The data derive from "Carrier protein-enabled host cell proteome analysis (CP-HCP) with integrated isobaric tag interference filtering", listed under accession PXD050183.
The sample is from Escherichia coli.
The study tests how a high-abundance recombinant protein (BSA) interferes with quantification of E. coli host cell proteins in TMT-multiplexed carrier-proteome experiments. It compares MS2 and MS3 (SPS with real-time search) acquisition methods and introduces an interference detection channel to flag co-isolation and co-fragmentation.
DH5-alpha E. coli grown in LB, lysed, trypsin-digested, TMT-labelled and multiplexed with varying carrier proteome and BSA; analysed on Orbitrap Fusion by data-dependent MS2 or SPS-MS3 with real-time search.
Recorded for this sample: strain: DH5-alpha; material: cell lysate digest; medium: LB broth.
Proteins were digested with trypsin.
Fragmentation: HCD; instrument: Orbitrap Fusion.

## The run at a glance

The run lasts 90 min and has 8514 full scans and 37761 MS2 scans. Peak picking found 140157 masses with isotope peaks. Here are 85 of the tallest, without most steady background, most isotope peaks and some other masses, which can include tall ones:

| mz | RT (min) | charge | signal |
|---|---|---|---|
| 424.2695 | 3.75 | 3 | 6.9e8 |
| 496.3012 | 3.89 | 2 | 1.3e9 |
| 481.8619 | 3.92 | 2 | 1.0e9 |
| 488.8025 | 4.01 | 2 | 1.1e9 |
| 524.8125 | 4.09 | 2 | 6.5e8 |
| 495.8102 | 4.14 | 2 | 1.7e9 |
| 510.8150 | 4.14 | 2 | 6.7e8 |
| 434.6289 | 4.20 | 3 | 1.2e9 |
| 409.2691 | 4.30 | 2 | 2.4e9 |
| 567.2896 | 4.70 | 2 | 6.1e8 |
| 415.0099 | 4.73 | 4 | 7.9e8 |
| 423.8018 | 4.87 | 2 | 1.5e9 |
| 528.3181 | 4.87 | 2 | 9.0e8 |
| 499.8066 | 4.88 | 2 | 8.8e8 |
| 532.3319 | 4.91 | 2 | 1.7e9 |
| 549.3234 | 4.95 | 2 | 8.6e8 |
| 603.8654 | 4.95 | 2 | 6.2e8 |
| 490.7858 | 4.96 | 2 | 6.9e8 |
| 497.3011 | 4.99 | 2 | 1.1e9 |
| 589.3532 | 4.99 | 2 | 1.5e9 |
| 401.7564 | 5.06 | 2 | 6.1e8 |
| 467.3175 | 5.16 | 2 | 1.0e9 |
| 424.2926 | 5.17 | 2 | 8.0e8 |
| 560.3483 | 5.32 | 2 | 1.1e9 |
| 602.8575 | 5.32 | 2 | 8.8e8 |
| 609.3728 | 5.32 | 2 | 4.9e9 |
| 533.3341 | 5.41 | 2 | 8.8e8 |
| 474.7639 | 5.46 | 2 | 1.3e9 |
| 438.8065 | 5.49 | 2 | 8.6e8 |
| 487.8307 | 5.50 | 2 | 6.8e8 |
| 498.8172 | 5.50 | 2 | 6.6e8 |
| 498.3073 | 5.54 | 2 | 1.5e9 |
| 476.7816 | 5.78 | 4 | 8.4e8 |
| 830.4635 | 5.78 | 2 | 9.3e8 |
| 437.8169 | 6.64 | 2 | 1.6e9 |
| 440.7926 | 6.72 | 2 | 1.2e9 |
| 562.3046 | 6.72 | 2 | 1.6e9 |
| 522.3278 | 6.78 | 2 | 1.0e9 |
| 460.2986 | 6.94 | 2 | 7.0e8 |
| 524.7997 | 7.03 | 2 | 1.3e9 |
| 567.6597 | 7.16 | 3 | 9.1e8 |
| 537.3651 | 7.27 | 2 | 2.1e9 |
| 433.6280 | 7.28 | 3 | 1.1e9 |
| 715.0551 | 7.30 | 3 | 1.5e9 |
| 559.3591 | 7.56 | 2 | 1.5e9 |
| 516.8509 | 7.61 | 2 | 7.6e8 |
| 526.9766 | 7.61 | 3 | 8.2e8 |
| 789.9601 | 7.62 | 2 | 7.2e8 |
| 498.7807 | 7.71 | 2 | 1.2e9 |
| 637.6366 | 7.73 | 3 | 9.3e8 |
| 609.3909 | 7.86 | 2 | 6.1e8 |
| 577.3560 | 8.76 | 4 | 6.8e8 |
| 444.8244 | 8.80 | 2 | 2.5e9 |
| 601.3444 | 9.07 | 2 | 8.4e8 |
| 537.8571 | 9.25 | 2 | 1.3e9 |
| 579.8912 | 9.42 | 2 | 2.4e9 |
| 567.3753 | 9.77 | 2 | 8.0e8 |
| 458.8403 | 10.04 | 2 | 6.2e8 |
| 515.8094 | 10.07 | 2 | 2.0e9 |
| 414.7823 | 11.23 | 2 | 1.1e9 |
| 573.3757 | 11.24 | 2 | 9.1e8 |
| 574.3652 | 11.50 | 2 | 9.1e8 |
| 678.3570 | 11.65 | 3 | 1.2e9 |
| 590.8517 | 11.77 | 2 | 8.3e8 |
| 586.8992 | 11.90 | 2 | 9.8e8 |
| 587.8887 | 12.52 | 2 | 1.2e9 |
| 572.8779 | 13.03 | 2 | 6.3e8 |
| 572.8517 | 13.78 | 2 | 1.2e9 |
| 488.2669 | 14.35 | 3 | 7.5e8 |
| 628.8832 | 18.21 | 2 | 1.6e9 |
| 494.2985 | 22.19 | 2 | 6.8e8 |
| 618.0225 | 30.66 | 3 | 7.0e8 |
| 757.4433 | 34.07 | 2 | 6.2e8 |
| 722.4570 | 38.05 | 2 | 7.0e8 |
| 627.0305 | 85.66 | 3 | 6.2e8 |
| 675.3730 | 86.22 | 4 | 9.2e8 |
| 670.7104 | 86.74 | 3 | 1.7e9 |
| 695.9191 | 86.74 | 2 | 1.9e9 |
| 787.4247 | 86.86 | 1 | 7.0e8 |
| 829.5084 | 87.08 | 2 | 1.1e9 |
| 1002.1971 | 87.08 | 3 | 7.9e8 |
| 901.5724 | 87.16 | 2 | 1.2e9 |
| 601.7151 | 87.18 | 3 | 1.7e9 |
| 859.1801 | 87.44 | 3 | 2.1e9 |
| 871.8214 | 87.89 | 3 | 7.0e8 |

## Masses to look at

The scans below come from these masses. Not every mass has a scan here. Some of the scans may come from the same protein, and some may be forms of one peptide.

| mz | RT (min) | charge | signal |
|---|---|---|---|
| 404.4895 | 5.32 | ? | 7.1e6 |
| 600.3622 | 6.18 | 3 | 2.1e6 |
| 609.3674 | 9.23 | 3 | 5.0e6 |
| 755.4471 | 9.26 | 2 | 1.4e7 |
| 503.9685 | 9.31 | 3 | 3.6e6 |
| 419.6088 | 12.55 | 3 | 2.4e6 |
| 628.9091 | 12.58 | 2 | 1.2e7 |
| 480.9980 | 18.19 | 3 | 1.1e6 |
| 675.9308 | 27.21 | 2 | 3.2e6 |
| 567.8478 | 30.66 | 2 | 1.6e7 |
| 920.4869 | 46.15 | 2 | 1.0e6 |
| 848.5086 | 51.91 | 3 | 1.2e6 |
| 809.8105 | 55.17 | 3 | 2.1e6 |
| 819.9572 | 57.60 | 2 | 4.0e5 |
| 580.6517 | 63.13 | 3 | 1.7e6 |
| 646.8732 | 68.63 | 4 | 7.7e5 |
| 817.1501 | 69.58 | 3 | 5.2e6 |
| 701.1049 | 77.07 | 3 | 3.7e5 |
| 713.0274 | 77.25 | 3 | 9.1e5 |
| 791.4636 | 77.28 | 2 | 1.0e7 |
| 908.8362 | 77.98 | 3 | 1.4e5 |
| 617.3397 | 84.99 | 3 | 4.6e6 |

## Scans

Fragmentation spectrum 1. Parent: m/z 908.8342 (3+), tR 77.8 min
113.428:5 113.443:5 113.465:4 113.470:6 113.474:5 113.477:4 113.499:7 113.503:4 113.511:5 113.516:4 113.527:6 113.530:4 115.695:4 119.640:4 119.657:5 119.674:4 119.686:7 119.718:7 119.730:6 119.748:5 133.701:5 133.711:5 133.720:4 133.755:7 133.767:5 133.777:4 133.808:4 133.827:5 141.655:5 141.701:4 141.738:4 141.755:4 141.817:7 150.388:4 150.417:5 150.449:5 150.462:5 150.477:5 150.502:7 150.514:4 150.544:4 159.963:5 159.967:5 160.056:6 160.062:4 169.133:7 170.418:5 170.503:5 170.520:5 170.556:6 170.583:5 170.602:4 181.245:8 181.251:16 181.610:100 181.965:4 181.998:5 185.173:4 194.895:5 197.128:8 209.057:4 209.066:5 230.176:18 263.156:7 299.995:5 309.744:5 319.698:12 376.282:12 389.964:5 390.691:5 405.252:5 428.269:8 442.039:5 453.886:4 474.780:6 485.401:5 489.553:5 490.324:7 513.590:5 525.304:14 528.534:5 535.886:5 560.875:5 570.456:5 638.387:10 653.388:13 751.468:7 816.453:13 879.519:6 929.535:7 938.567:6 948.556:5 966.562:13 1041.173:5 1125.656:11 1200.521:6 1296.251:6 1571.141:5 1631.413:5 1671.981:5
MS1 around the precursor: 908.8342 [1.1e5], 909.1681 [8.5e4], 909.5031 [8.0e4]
Interpretation: [TMT6plex]-TGHLLSQPFNSSTPVLYYNK[TMT6plex] - high
Source protein: sn-glycerol-3-phosphate-binding periplasmic protein UgpB (ugpB, P0AG81)
Assignments:
* 376.28 = y1
* 490.32 = y2
* 653.39 = y3
* 816.45 = y4
* 929.54 = y5
* 1125.66 = y7
* 525.30 = b3
* 263.16 = b3^2+
* 638.39 = b4
* 319.70 = b4^2+
* 751.47 = b5
* 966.56 = b7
* 948.56 = b7-H2O
* 474.78 = b7-H2O^2+
* 938.57 = a7

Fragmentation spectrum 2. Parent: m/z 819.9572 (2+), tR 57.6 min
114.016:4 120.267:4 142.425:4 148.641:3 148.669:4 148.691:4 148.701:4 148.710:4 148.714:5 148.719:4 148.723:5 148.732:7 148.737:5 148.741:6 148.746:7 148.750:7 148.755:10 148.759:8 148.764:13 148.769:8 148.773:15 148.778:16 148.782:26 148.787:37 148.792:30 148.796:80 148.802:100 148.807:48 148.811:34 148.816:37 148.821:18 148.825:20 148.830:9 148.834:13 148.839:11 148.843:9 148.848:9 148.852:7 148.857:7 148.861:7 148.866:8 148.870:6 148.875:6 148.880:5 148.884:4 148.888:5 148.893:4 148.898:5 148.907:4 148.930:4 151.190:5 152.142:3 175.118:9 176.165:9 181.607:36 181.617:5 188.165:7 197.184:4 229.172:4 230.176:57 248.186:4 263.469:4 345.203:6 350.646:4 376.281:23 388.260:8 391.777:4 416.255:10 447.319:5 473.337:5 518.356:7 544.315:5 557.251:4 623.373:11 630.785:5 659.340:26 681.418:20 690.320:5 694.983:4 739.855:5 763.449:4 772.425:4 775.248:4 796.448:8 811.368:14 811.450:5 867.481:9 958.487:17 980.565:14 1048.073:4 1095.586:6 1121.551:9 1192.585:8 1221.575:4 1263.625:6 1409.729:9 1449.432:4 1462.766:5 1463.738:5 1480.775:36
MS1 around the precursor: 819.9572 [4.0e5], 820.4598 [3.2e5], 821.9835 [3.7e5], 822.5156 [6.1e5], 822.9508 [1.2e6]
Interpretation: [TMT6plex]-WQDLADYAAK[TMT6plex] - high
Source protein: sn-glycerol-3-phosphate-binding periplasmic protein UgpB (ugpB, P0AG81)
Assignments:
* 376.28 = y1
* 447.32 = y2
* 518.36 = y3
* 681.42 = y4
* 796.45 = y5
* 867.48 = y6
* 980.57 = y7
* 1095.59 = y8
* 416.26 = b1
* 544.32 = b2
* 659.34 = b3
* 772.43 = b4
* 958.49 = b6
* 1121.55 = b7
* 1192.59 = b8
* 1263.63 = b9
* 388.26 = a1
* 811.45 = parent-NH3^2+

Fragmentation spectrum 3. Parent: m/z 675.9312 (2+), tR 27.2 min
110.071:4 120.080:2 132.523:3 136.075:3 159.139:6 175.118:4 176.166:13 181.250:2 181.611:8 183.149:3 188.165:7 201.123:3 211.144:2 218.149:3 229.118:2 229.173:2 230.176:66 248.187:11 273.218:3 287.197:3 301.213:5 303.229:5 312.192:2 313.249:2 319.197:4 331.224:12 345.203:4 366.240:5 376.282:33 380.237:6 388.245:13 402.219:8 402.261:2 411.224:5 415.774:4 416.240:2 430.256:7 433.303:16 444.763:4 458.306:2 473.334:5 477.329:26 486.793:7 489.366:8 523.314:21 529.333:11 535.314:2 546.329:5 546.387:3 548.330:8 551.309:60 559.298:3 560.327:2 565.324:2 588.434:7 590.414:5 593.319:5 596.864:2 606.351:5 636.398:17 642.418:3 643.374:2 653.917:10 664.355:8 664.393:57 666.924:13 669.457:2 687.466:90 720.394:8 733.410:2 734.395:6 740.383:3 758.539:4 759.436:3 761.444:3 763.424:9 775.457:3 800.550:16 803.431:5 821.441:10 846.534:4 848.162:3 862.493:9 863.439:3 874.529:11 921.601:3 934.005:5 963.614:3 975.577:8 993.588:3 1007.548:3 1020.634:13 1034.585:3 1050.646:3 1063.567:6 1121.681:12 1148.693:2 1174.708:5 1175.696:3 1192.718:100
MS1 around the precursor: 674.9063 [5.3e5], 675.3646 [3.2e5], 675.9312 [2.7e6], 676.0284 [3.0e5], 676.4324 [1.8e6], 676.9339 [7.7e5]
Interpretation: [TMT6plex]-TGYLPITK[TMT6plex] - high
Source protein: sn-glycerol-3-phosphate-binding periplasmic protein UgpB (ugpB, P0AG81)
Assignments:
* 376.28 = y1
* 477.33 = y2
* 590.41 = y3
* 687.47 = y4
* 800.55 = y5
* 963.61 = y6
* 1020.63 = y7
* 331.22 = b1
* 388.25 = b2
* 551.31 = b3
* 664.39 = b4
* 761.44 = b5
* 874.53 = b6
* 975.58 = b7
* 669.46 = y4-H2O
* 303.23 = a1
* 523.31 = a3
* 636.40 = a4
* 846.53 = a6
* 666.92 = parent-H2O^2+
* 136.08 = imm. Y
Looks chimeric with: [TMT6plex]-FTGANTLEVEGENGK[TMT6plex] (3+, m/z 675.36): y2 433.30, b3 535.31, b4 606.35, b5 720.39, y5 733.41, b6 821.44, b8 1063.57

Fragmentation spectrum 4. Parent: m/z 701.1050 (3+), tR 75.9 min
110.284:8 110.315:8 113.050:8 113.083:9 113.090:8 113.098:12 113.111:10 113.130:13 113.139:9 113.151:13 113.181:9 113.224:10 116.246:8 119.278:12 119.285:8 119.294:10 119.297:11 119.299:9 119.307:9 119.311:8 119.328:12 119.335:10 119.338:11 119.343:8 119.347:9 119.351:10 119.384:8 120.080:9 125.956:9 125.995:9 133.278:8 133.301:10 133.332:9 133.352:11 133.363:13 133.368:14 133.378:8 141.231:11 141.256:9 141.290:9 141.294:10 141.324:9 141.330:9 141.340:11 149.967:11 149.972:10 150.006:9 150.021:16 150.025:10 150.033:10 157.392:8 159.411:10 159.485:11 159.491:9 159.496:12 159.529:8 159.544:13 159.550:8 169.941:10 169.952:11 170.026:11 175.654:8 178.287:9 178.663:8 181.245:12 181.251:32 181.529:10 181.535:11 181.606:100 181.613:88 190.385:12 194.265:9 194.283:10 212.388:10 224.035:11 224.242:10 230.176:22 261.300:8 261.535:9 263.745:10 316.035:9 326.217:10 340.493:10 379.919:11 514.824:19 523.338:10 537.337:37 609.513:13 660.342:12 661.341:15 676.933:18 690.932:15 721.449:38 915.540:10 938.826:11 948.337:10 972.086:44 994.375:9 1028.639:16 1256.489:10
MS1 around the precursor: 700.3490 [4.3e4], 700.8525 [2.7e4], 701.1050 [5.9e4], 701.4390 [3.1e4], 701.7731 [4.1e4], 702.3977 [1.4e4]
Interpretation: [TMT6plex]-QMLNK[TMT6plex]PPLPFTK[TMT6plex] - low
Source protein: sn-glycerol-3-phosphate-binding periplasmic protein UgpB (ugpB, P0AG81), if the peptide is right
Assignments:
* 721.45 = y4
* 1028.64 = y7
* 514.82 = y7^2+
* 537.34 = b5^2+
* 690.93 = b8^2+
* 120.08 = imm. F

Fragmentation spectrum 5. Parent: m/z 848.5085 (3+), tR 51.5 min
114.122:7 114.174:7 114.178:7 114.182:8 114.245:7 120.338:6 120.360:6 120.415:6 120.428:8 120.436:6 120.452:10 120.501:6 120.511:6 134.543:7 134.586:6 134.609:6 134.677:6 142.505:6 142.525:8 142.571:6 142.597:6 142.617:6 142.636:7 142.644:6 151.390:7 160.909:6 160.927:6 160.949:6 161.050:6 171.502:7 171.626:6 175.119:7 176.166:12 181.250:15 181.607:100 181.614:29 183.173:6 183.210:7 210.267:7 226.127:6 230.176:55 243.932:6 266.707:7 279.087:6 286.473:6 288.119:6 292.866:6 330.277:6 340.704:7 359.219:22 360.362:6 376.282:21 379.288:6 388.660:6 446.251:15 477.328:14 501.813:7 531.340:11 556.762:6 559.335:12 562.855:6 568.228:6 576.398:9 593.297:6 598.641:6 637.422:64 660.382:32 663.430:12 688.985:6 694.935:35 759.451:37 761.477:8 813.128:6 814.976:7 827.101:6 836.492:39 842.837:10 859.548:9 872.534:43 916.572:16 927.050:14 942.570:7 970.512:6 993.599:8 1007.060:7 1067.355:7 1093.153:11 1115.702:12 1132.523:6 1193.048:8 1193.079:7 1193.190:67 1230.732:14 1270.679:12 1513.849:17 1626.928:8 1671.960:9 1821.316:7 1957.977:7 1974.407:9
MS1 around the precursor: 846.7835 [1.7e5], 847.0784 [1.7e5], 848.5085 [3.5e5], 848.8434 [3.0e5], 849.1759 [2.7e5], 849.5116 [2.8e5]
Interpretation: [TMT6plex]-ESITVLPADDK[TMT6plex]GPVSVTK[TMT6plex] - high
Source protein: Valine--tRNA ligase (valS, P07118)
Assignments:
* 376.28 = y1
* 477.33 = y2
* 576.40 = y3
* 663.43 = y4
* 859.55 = y6
* 916.57 = y7
* 637.42 = y8^2+
* 694.94 = y9^2+
* 1671.96 = y12
* 836.49 = y12^2+
* 942.57 = y14^2+
* 1093.15 = y17^2+
* 359.22 = b1
* 446.25 = b2
* 559.34 = b3
* 660.38 = b4
* 759.45 = b5
* 872.53 = b6
* 1270.68 = b10
* 531.34 = a3
* 842.84 = parent-NH3^3+

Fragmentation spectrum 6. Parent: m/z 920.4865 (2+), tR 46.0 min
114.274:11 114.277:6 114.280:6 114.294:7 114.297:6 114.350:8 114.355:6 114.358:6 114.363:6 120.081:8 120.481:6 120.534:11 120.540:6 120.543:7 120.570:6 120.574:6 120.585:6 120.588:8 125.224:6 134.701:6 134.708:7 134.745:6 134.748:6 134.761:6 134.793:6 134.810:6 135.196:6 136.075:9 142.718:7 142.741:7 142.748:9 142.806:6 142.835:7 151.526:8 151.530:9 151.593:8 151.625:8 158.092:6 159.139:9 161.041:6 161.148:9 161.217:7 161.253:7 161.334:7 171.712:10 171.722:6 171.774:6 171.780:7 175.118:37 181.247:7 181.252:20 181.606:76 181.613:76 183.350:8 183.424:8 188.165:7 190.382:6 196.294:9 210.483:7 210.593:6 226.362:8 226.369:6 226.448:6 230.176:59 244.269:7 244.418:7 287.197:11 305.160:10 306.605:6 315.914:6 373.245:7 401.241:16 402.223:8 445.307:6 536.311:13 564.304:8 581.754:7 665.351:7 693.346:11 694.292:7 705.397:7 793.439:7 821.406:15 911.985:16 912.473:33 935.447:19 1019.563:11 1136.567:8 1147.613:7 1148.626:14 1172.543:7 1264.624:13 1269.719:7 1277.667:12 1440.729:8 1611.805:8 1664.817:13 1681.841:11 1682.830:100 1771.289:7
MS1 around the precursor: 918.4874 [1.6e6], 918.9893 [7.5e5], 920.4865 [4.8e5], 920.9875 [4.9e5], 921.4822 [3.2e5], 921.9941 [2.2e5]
Interpretation: [TMT6plex]-GNYEQNLSAGIAAFR - high
Source protein: sn-glycerol-3-phosphate-binding periplasmic protein UgpB (ugpB, P0AG81)
Assignments:
* 175.12 = y1
* 705.40 = y7
* 1019.56 = y10
* 1147.61 = y11
* 287.20 = b1
* 401.24 = b2
* 564.30 = b3
* 693.35 = b4
* 821.41 = b5
* 935.45 = b6
* 158.09 = y1-NH3
* 305.16 = y2-NH3
* 373.25 = a2
* 536.31 = a3
* 665.35 = a4
* 911.99 = parent-NH3^2+
* 120.08 = imm. F
* 136.08 = imm. Y

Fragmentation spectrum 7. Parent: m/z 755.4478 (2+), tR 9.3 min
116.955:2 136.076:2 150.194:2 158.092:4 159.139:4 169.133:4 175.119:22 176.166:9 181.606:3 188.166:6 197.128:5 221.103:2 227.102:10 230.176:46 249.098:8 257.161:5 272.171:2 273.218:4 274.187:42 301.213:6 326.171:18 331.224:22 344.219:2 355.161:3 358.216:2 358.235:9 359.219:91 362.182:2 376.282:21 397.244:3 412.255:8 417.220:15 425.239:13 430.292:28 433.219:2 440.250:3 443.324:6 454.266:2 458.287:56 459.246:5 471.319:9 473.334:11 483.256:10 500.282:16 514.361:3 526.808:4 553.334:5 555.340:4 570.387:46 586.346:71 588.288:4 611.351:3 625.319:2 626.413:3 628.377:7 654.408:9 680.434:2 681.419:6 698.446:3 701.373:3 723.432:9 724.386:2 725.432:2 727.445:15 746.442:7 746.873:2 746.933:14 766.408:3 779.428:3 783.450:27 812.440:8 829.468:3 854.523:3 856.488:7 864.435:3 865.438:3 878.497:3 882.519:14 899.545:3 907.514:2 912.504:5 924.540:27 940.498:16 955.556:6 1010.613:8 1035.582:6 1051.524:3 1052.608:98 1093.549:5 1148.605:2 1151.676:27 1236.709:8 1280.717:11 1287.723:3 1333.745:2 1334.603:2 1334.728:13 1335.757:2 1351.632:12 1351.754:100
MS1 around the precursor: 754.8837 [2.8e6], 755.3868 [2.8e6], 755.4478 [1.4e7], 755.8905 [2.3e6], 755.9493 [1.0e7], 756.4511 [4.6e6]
Interpretation: [TMT6plex]-AGLDPEQPPK[TMT6plex] - high
Source protein: sn-glycerol-3-phosphate-binding periplasmic protein UgpB (ugpB, P0AG81)
Assignments:
* 376.28 = y1
* 473.33 = y2
* 570.39 = y3
* 698.45 = y4
* 924.54 = y6
* 301.21 = b1
* 358.24 = b2
* 471.32 = b3
* 586.35 = b4
* 812.44 = b6
* 940.50 = b7
* 680.43 = y4-H2O
* 681.42 = y4-NH3
* 907.51 = y6-NH3
* 454.27 = y6-NH3^2+
* 273.22 = a1
* 443.32 = a3
* 912.50 = a7
* 746.44 = parent-H2O^2+
* 746.93 = parent-NH3^2+

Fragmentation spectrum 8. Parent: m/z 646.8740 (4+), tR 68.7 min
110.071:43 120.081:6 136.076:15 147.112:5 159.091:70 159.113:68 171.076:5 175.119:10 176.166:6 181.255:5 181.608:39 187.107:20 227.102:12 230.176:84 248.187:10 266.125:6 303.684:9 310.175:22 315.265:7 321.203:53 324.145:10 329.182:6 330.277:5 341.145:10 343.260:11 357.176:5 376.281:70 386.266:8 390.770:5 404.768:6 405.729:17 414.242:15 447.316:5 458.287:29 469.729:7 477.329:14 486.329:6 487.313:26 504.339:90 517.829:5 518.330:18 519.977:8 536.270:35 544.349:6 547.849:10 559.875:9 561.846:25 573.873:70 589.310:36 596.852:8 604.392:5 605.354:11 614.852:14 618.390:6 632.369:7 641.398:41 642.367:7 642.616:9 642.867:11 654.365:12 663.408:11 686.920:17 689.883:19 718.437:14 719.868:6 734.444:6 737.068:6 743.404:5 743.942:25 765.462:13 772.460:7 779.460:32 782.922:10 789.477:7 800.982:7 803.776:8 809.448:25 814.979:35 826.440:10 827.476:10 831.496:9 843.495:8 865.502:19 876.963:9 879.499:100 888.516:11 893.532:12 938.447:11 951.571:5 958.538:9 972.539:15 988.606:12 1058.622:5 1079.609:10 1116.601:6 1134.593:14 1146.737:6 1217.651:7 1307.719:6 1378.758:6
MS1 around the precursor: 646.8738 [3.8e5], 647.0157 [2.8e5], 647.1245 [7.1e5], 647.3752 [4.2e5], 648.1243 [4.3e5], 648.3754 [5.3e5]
Interpretation: [TMT6plex]-LDFLAK[TMT6plex]PENAAEWHQK[TMT6plex] - high
Source protein: sn-glycerol-3-phosphate-binding periplasmic protein UgpB (ugpB, P0AG81)
Assignments:
* 376.28 = y1
* 504.34 = y2
* 641.40 = y3
* 321.20 = y3^2+
* 827.48 = y4
* 414.24 = y4^2+
* 719.87 = y10^2+
* 343.26 = b1
* 458.29 = b2
* 605.35 = b3
* 718.44 = b4
* 789.48 = b5
* 1146.74 = b6
* 573.87 = b6^2+
* 686.92 = b8^2+
* 743.94 = b9^2+
* 779.46 = b10^2+
* 814.98 = b11^2+
* 879.50 = b12^2+
* 972.54 = b13^2+
* 737.07 = b15^3+
* 486.33 = y2-H2O
* 487.31 = y2-NH3
* 405.73 = y4-NH3^2+
* 315.27 = a1
* 642.37 = parent-H2O^4+
* 642.62 = parent-NH3^4+
* 227.10 = internal PE
* 266.13 = internal HQ
* 324.15 = internal WH
* 110.07 = imm. H
* 120.08 = imm. F
* 159.09 = imm. W
* 642.87 = parent-NH3^4+ 13C

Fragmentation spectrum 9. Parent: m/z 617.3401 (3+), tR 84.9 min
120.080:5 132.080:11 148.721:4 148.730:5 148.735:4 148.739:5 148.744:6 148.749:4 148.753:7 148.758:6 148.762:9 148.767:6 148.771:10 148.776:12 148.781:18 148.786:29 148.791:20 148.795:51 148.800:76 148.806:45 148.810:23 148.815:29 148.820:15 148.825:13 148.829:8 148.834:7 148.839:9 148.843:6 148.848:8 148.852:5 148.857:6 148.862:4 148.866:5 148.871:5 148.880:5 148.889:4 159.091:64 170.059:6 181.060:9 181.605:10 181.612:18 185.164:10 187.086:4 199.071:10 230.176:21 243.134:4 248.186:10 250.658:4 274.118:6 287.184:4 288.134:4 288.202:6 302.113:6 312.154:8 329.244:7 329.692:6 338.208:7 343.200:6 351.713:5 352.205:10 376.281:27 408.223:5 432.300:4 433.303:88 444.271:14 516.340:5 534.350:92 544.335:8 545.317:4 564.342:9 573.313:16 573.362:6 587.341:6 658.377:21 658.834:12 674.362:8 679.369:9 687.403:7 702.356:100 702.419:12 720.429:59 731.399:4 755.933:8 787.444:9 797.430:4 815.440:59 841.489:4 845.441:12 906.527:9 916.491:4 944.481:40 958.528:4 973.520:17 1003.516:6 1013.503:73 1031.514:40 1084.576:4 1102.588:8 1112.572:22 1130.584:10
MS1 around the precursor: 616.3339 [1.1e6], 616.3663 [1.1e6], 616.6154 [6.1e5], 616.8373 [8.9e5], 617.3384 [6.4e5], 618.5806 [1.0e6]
Interpretation: [TMT6plex]-VDEELESVWTGK[TMT6plex] - high
Source protein: sn-glycerol-3-phosphate-binding periplasmic protein UgpB (ugpB, P0AG81)
Assignments:
* 376.28 = y1
* 433.30 = y2
* 534.35 = y3
* 720.43 = y4
* 906.53 = y6
* 329.24 = b1
* 444.27 = b2
* 573.31 = b3
* 702.36 = b4
* 815.44 = b5
* 944.48 = b6
* 1031.51 = b7
* 1130.58 = b8
* 516.34 = y3-H2O
* 702.42 = y4-H2O
* 351.71 = y4-H2O^2+
* 352.21 = y4-NH3^2+
* 797.43 = b5-H2O
* 1013.50 = b7-H2O
* 1112.57 = b8-H2O
* 545.32 = a3
* 674.36 = a4
* 787.44 = a5
* 916.49 = a6
* 1003.52 = a7
* 1102.59 = a8
* 243.13 = internal EL
* 288.13 = internal WT
* 159.09 = imm. W

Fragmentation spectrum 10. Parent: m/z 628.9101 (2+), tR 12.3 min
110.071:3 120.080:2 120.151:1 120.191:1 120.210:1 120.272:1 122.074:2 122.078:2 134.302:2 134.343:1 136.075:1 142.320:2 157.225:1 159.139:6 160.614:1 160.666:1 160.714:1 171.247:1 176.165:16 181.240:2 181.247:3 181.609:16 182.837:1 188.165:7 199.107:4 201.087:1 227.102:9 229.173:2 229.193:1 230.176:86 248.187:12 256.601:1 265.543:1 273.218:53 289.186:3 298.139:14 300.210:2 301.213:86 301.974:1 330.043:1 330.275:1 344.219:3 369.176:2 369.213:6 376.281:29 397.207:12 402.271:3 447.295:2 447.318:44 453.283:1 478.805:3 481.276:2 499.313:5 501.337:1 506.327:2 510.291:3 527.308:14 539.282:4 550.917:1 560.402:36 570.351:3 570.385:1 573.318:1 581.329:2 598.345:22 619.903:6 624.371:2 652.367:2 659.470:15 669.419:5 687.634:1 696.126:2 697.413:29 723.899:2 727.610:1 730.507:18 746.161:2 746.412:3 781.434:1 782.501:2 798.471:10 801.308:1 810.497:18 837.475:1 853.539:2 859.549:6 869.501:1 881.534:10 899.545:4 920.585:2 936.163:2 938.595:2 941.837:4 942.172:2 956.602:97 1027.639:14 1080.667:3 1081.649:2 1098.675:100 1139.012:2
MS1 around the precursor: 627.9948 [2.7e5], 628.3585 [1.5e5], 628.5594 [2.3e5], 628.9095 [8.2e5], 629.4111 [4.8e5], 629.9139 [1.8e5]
Interpretation: [TMT6plex]-APEAVIAK[TMT6plex] - high
Source protein: Valine--tRNA ligase (valS, P07118)
Assignments:
* 376.28 = y1
* 447.32 = y2
* 560.40 = y3
* 659.47 = y4
* 730.51 = y5
* 859.55 = y6
* 956.60 = y7
* 478.81 = y7^2+
* 301.21 = b1
* 527.31 = b3
* 598.35 = b4
* 697.41 = b5
* 810.50 = b6
* 881.53 = b7
* 938.60 = y7-H2O
* 273.22 = a1
* 499.31 = a3
* 570.35 = a4
* 669.42 = a5
* 782.50 = a6
* 853.54 = a7
* 619.90 = parent-H2O^2+
* 199.11 = internal PE-CO
* 201.09 = internal EA
* 227.10 = internal PE
* 298.14 = internal PEA
* 581.33 = internal PEAVIA

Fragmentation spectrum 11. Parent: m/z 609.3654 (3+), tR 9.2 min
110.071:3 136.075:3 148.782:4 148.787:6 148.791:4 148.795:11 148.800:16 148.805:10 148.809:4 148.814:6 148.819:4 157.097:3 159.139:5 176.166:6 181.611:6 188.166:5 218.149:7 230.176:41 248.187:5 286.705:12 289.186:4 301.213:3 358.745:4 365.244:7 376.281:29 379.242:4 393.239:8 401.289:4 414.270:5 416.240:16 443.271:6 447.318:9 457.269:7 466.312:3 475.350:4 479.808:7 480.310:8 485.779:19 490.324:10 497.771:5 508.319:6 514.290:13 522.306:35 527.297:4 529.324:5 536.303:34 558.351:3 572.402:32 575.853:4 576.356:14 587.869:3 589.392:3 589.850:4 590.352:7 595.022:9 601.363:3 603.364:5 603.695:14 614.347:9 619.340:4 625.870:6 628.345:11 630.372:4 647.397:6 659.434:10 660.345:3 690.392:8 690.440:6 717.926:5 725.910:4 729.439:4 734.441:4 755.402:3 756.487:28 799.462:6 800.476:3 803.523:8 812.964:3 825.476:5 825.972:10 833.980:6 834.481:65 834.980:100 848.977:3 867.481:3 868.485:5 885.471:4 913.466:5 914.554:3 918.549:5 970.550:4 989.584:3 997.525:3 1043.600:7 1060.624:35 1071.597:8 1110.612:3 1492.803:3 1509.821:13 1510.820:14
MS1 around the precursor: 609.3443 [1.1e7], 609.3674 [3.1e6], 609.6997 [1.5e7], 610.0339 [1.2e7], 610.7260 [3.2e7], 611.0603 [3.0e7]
Interpretation: [TMT6plex]-EK[TMT6plex]LEGYAEAK[TMT6plex] as its M+1 isotope - fairly high
Source protein: Valine--tRNA ligase (valS, P07118)
Assignments:
* 376.28 = y1
* 447.32 = y2
* 576.36 = y3
* 647.40 = y4
* 867.48 = y6
* 358.75 = b2^2+
* 479.81 = b4^2+
* 508.32 = b5^2+
* 589.85 = b6^2+
* 558.35 = y3-H2O
* 630.37 = y4-NH3
* 603.36 = parent-NH3^3+
* 136.08 = imm. Y
* 480.31 = b4^2+ 13C
* 590.35 = b6^2+ 13C
* 603.70 = parent-NH3^3+ 13C
* 868.49 = y6 13C

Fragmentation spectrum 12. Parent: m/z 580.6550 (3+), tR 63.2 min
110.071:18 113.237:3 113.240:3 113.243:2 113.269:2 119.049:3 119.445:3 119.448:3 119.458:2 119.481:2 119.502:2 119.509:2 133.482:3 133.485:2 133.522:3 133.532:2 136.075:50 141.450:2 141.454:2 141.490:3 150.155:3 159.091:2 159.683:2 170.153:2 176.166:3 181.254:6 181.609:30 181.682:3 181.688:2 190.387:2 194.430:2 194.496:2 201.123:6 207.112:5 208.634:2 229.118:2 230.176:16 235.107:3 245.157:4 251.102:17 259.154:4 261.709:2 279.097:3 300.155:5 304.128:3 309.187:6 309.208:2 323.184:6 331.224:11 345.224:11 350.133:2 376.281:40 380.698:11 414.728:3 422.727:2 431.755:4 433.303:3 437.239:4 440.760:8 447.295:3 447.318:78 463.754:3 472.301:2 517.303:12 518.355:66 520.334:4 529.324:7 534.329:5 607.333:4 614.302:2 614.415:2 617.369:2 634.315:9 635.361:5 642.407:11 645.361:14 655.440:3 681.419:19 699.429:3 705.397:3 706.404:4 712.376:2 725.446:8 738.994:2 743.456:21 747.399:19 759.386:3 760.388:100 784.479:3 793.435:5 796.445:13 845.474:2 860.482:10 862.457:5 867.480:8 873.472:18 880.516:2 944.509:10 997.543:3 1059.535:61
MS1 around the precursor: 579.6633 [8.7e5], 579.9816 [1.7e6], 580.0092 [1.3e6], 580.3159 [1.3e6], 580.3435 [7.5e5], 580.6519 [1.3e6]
Relative to scan 2, the neutral mass is about 101.04 Da heavier. Recurring here: that scan's y1, y2, y3, y4, y5 and y6. Moved by the same mass: scan 2's b1 to 517.30 (b2 here), b2 to 645.36 (b3 here), b3 to 760.39 (b4 here), b4 to 873.47 (b5 here), b6 to 1059.54 (b7 here).
Interpretation: [TMT6plex]-TWQDLADYAAK[TMT6plex] - high
Source protein: sn-glycerol-3-phosphate-binding periplasmic protein UgpB (ugpB, P0AG81)
Assignments:
* 376.28 = y1
* 447.32 = y2
* 518.36 = y3
* 681.42 = y4
* 796.45 = y5
* 867.48 = y6
* 331.22 = b1
* 517.30 = b2
* 645.36 = b3
* 760.39 = b4
* 873.47 = b5
* 944.51 = b6
* 1059.54 = b7
* 617.37 = a3
* 845.47 = a5
* 235.11 = internal YA
* 136.08 = imm. Y
* 159.09 = imm. W

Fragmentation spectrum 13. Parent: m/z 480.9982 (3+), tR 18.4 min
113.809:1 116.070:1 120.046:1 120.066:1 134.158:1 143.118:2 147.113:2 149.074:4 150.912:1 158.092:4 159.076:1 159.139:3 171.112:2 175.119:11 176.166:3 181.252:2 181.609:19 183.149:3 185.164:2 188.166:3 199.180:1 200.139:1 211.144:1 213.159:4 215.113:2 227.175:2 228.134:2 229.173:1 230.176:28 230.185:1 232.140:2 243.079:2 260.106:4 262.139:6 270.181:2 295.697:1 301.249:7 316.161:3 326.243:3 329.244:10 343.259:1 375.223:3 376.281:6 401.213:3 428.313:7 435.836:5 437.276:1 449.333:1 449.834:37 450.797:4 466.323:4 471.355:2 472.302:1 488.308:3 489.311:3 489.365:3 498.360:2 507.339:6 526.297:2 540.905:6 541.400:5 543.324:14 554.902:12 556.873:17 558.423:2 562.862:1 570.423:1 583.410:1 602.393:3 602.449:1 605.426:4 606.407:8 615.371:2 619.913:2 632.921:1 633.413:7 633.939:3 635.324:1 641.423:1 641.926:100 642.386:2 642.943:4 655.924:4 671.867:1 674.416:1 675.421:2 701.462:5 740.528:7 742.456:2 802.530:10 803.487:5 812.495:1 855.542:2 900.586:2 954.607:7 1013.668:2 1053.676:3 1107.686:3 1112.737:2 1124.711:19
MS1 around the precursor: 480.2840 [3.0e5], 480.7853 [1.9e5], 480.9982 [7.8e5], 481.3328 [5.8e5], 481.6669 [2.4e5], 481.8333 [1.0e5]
Interpretation: [TMT6plex]-VVLK[TMT6plex]PITGR - high
Source protein: Dual-specificity RNA pseudouridine synthase RluA (rluA, Q8XA10)
Assignments:
* 175.12 = y1
* 232.14 = y2
* 543.32 = y5
* 900.59 = y6
* 450.80 = y6^2+
* 1013.67 = y7
* 507.34 = y7^2+
* 1112.74 = y8
* 556.87 = y8^2+
* 329.24 = b1
* 428.31 = b2
* 541.40 = b3
* 449.83 = b4^2+
* 498.36 = b5^2+
* 554.90 = b6^2+
* 605.43 = b7^2+
* 633.94 = b8^2+
* 158.09 = y1-NH3
* 215.11 = y2-NH3
* 316.16 = y3-NH3
* 526.30 = y5-NH3
* 301.25 = a1
* 570.42 = internal VLK[TMT6plex]

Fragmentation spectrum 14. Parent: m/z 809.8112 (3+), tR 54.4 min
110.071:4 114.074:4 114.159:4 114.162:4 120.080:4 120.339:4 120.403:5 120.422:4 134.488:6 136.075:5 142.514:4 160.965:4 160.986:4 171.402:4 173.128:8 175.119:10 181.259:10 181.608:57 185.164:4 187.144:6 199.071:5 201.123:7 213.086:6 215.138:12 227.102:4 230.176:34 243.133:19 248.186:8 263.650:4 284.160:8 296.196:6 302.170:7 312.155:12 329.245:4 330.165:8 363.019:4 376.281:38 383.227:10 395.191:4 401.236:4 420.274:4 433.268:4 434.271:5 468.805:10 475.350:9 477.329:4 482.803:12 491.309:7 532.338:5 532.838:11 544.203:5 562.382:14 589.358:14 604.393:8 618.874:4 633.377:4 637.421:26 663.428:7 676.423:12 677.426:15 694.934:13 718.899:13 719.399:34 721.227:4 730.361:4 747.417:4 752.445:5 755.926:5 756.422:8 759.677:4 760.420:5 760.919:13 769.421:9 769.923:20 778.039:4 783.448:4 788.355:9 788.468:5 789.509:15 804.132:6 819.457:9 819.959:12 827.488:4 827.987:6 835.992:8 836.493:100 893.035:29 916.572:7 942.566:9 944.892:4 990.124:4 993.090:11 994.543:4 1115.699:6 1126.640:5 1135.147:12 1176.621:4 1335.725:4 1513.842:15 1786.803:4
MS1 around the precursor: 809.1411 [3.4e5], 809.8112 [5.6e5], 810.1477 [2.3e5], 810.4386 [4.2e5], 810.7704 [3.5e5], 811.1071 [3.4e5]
Against scan 5, this peptide measures about 116.09 Da lighter. The peaks in common include scan 5's y1, y2, y4, y7, y8^2+, y9^2+, y12^2+ and y14^2+. Moved by the same mass: scan 5's b1 to 243.13 (b2 here), b2 to 330.17 (b3 here).
Interpretation: LESITVLPADDK[TMT6plex]GPVSVTK[TMT6plex] - high
Source protein: Valine--tRNA ligase (valS, P07118)
Assignments:
* 376.28 = y1
* 477.33 = y2
* 663.43 = y4
* 916.57 = y7
* 637.42 = y8^2+
* 694.93 = y9^2+
* 752.45 = y10^2+
* 836.49 = y12^2+
* 893.04 = y13^2+
* 942.57 = y14^2+
* 993.09 = y15^2+
* 243.13 = b2
* 330.17 = b3
* 756.42 = b12^2+
* 827.49 = y12-H2O^2+
* 827.99 = y12-NH3^2+
* 312.16 = b3-H2O
* 747.42 = b12-H2O^2+
* 215.14 = a2
* 302.17 = a3
* 804.13 = parent-NH3^3+
* 284.16 = internal PVS

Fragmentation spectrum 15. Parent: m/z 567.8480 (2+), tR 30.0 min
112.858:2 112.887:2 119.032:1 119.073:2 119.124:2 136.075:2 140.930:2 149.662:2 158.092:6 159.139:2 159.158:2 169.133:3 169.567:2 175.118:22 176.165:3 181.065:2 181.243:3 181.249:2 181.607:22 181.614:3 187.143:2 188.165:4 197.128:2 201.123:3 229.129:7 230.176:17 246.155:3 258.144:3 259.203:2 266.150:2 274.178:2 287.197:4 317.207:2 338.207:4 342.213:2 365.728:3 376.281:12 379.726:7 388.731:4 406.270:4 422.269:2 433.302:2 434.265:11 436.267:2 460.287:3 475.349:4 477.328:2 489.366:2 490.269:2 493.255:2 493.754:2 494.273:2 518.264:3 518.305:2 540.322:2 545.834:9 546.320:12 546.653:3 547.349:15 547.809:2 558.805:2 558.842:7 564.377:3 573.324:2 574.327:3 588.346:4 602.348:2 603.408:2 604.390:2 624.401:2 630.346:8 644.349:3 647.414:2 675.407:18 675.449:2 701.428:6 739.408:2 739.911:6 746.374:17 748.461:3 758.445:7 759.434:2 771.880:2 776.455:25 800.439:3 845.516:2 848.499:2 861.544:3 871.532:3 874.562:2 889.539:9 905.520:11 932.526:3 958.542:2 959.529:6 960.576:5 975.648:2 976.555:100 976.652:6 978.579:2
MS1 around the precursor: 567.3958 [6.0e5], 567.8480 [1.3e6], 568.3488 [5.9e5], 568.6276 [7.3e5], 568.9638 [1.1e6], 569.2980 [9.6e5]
Interpretation: [TMT6plex]-GFLQTLAR - high
Source protein: Valine--tRNA ligase (valS, P07118)
Assignments:
* 175.12 = y1
* 246.16 = y2
* 460.29 = y4
* 588.35 = y5
* 701.43 = y6
* 848.50 = y7
* 287.20 = b1
* 434.27 = b2
* 547.35 = b3
* 675.41 = b4
* 776.46 = b5
* 889.54 = b6
* 960.58 = b7
* 158.09 = y1-NH3
* 229.13 = y2-NH3
* 342.21 = y3-NH3
* 758.45 = b5-H2O
* 759.43 = b5-NH3
* 871.53 = b6-H2O
* 406.27 = a2
* 647.41 = a4
* 748.46 = a5
* 861.54 = a6
* 558.84 = parent-H2O^2+
* 490.27 = internal FLQT

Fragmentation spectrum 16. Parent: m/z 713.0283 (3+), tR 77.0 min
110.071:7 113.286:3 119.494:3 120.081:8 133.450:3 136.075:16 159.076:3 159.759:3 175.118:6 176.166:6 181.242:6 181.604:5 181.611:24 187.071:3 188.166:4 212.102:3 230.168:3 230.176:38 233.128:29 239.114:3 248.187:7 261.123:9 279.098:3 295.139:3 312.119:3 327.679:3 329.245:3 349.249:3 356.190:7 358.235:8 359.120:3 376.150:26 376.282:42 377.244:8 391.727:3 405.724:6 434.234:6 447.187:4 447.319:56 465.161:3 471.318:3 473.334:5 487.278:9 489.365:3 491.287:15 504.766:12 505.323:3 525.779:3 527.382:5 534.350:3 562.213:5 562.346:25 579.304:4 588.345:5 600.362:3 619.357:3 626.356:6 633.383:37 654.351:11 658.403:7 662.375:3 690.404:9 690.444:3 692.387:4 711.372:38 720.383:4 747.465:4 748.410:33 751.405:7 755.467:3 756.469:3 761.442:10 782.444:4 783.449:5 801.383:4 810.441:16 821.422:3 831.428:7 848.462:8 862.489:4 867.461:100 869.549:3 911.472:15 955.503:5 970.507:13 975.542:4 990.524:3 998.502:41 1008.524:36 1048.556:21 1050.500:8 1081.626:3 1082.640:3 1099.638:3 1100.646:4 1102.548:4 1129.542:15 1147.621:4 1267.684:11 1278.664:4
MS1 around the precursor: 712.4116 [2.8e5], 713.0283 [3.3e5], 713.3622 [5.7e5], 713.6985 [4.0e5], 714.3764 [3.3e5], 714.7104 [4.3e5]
Interpretation: [TMT6plex]-FNYGVGMMPYDADAK[TMT6plex] - high
Source protein: sn-glycerol-3-phosphate-binding periplasmic protein UgpB (ugpB, P0AG81)
Assignments:
* 376.28 = y1
* 447.32 = y2
* 562.35 = y3
* 633.38 = y4
* 748.41 = y5
* 911.47 = y6
* 1008.52 = y7
* 504.77 = y7^2+
* 377.24 = b1
* 491.29 = b2
* 654.35 = b3
* 711.37 = b4
* 810.44 = b5
* 867.46 = b6
* 998.50 = b7
* 1129.54 = b8
* 990.52 = y7-H2O
* 349.25 = a1
* 626.36 = a3
* 782.44 = a5
* 970.51 = a7
* 159.08 = internal DA-CO
* 187.07 = internal DA
* 233.13 = internal PY-CO
* 261.12 = internal PY
* 279.10 = internal YD
* 120.08 = imm. F
* 136.08 = imm. Y

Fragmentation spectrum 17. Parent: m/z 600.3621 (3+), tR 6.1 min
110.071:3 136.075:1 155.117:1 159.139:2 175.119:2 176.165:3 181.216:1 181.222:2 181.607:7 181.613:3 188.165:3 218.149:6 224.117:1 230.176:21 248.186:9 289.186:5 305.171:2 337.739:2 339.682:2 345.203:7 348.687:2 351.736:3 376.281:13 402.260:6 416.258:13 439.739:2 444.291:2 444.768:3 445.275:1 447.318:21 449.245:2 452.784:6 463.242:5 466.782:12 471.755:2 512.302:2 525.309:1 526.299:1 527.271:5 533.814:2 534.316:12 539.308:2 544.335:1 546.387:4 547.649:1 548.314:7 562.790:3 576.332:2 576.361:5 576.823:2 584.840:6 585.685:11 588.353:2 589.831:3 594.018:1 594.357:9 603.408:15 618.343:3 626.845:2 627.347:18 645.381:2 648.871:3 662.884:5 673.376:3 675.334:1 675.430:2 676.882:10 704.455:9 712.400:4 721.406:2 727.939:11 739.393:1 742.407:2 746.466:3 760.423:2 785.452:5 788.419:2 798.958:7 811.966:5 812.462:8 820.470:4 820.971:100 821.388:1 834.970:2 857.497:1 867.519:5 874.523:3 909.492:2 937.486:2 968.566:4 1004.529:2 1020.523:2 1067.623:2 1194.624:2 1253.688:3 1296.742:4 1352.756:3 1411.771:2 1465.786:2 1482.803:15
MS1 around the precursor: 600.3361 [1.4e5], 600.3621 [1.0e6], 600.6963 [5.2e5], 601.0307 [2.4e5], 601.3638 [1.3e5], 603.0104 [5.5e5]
Interpretation: [TMT6plex]-DK[TMT6plex]ETYTGVAK[TMT6plex] - high
Source protein: sn-glycerol-3-phosphate-binding periplasmic protein UgpB (ugpB, P0AG81)
Assignments:
* 376.28 = y1
* 447.32 = y2
* 546.39 = y3
* 603.41 = y4
* 704.46 = y5
* 867.52 = y6
* 968.57 = y7
* 727.94 = y9^2+
* 345.20 = b1
* 351.74 = b2^2+
* 416.26 = b3^2+
* 466.78 = b4^2+
* 548.31 = b5^2+
* 1253.69 = b7
* 627.35 = b7^2+
* 1352.76 = b8
* 676.88 = b8^2+
* 712.40 = b9^2+
* 539.31 = b5-H2O^2+
* 589.83 = b6-H2O^2+
* 618.34 = b7-H2O^2+
* 594.36 = parent-H2O^3+
* 136.08 = imm. Y

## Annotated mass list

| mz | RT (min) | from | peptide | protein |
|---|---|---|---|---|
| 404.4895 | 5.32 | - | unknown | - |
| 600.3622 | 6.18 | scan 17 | [TMT6plex]-DK[TMT6plex]ETYTGVAK[TMT6plex] | ugpB |
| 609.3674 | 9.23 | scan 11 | [TMT6plex]-EK[TMT6plex]LEGYAEAK[TMT6plex] as its M+1 isotope | valS |
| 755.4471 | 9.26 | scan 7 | [TMT6plex]-AGLDPEQPPK[TMT6plex] | ugpB |
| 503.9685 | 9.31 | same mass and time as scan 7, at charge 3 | [TMT6plex]-AGLDPEQPPK[TMT6plex] | ugpB |
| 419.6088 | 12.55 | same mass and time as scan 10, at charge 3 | [TMT6plex]-APEAVIAK[TMT6plex] | valS |
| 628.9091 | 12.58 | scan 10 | [TMT6plex]-APEAVIAK[TMT6plex] | valS |
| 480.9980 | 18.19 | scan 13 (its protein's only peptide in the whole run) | [TMT6plex]-VVLK[TMT6plex]PITGR | rluA (rests on one peptide) |
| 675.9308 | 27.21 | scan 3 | [TMT6plex]-TGYLPITK[TMT6plex] | ugpB |
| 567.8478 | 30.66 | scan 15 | [TMT6plex]-GFLQTLAR | valS |
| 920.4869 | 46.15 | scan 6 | [TMT6plex]-GNYEQNLSAGIAAFR | ugpB |
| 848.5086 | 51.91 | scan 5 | [TMT6plex]-ESITVLPADDK[TMT6plex]GPVSVTK[TMT6plex] | valS |
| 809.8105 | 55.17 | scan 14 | LESITVLPADDK[TMT6plex]GPVSVTK[TMT6plex] | valS |
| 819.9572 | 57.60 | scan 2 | [TMT6plex]-WQDLADYAAK[TMT6plex] | ugpB |
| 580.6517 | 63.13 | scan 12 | [TMT6plex]-TWQDLADYAAK[TMT6plex] | ugpB |
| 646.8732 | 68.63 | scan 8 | [TMT6plex]-LDFLAK[TMT6plex]PENAAEWHQK[TMT6plex] | ugpB |
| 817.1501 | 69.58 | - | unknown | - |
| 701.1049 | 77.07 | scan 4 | [TMT6plex]-QMLNK[TMT6plex]PPLPFTK[TMT6plex] (uncertain) | ugpB, if the peptide is right |
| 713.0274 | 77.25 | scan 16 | [TMT6plex]-FNYGVGMMPYDADAK[TMT6plex] | ugpB |
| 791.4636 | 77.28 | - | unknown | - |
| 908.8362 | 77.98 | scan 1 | [TMT6plex]-TGHLLSQPFNSSTPVLYYNK[TMT6plex] | ugpB |
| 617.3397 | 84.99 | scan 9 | [TMT6plex]-VDEELESVWTGK[TMT6plex] | ugpB |

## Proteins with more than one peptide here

- Scans 1, 2, 3, 6, 7, 8, 9, 12, 16 and 17: 10 peptides of sn-glycerol-3-phosphate-binding periplasmic protein UgpB (ugpB, P0AG81). These scans cover residues 63-77, 133-152, 158-178, 283-297, 317-326, 328-351 and 400-411 of its 438 residues. Scan 4 may belong here too.
- Scans 5, 10, 11, 14 and 15: 5 peptides of Valine--tRNA ligase (valS, P07118). These scans cover residues 842-868, 919-926 and 929-938 of its 951 residues.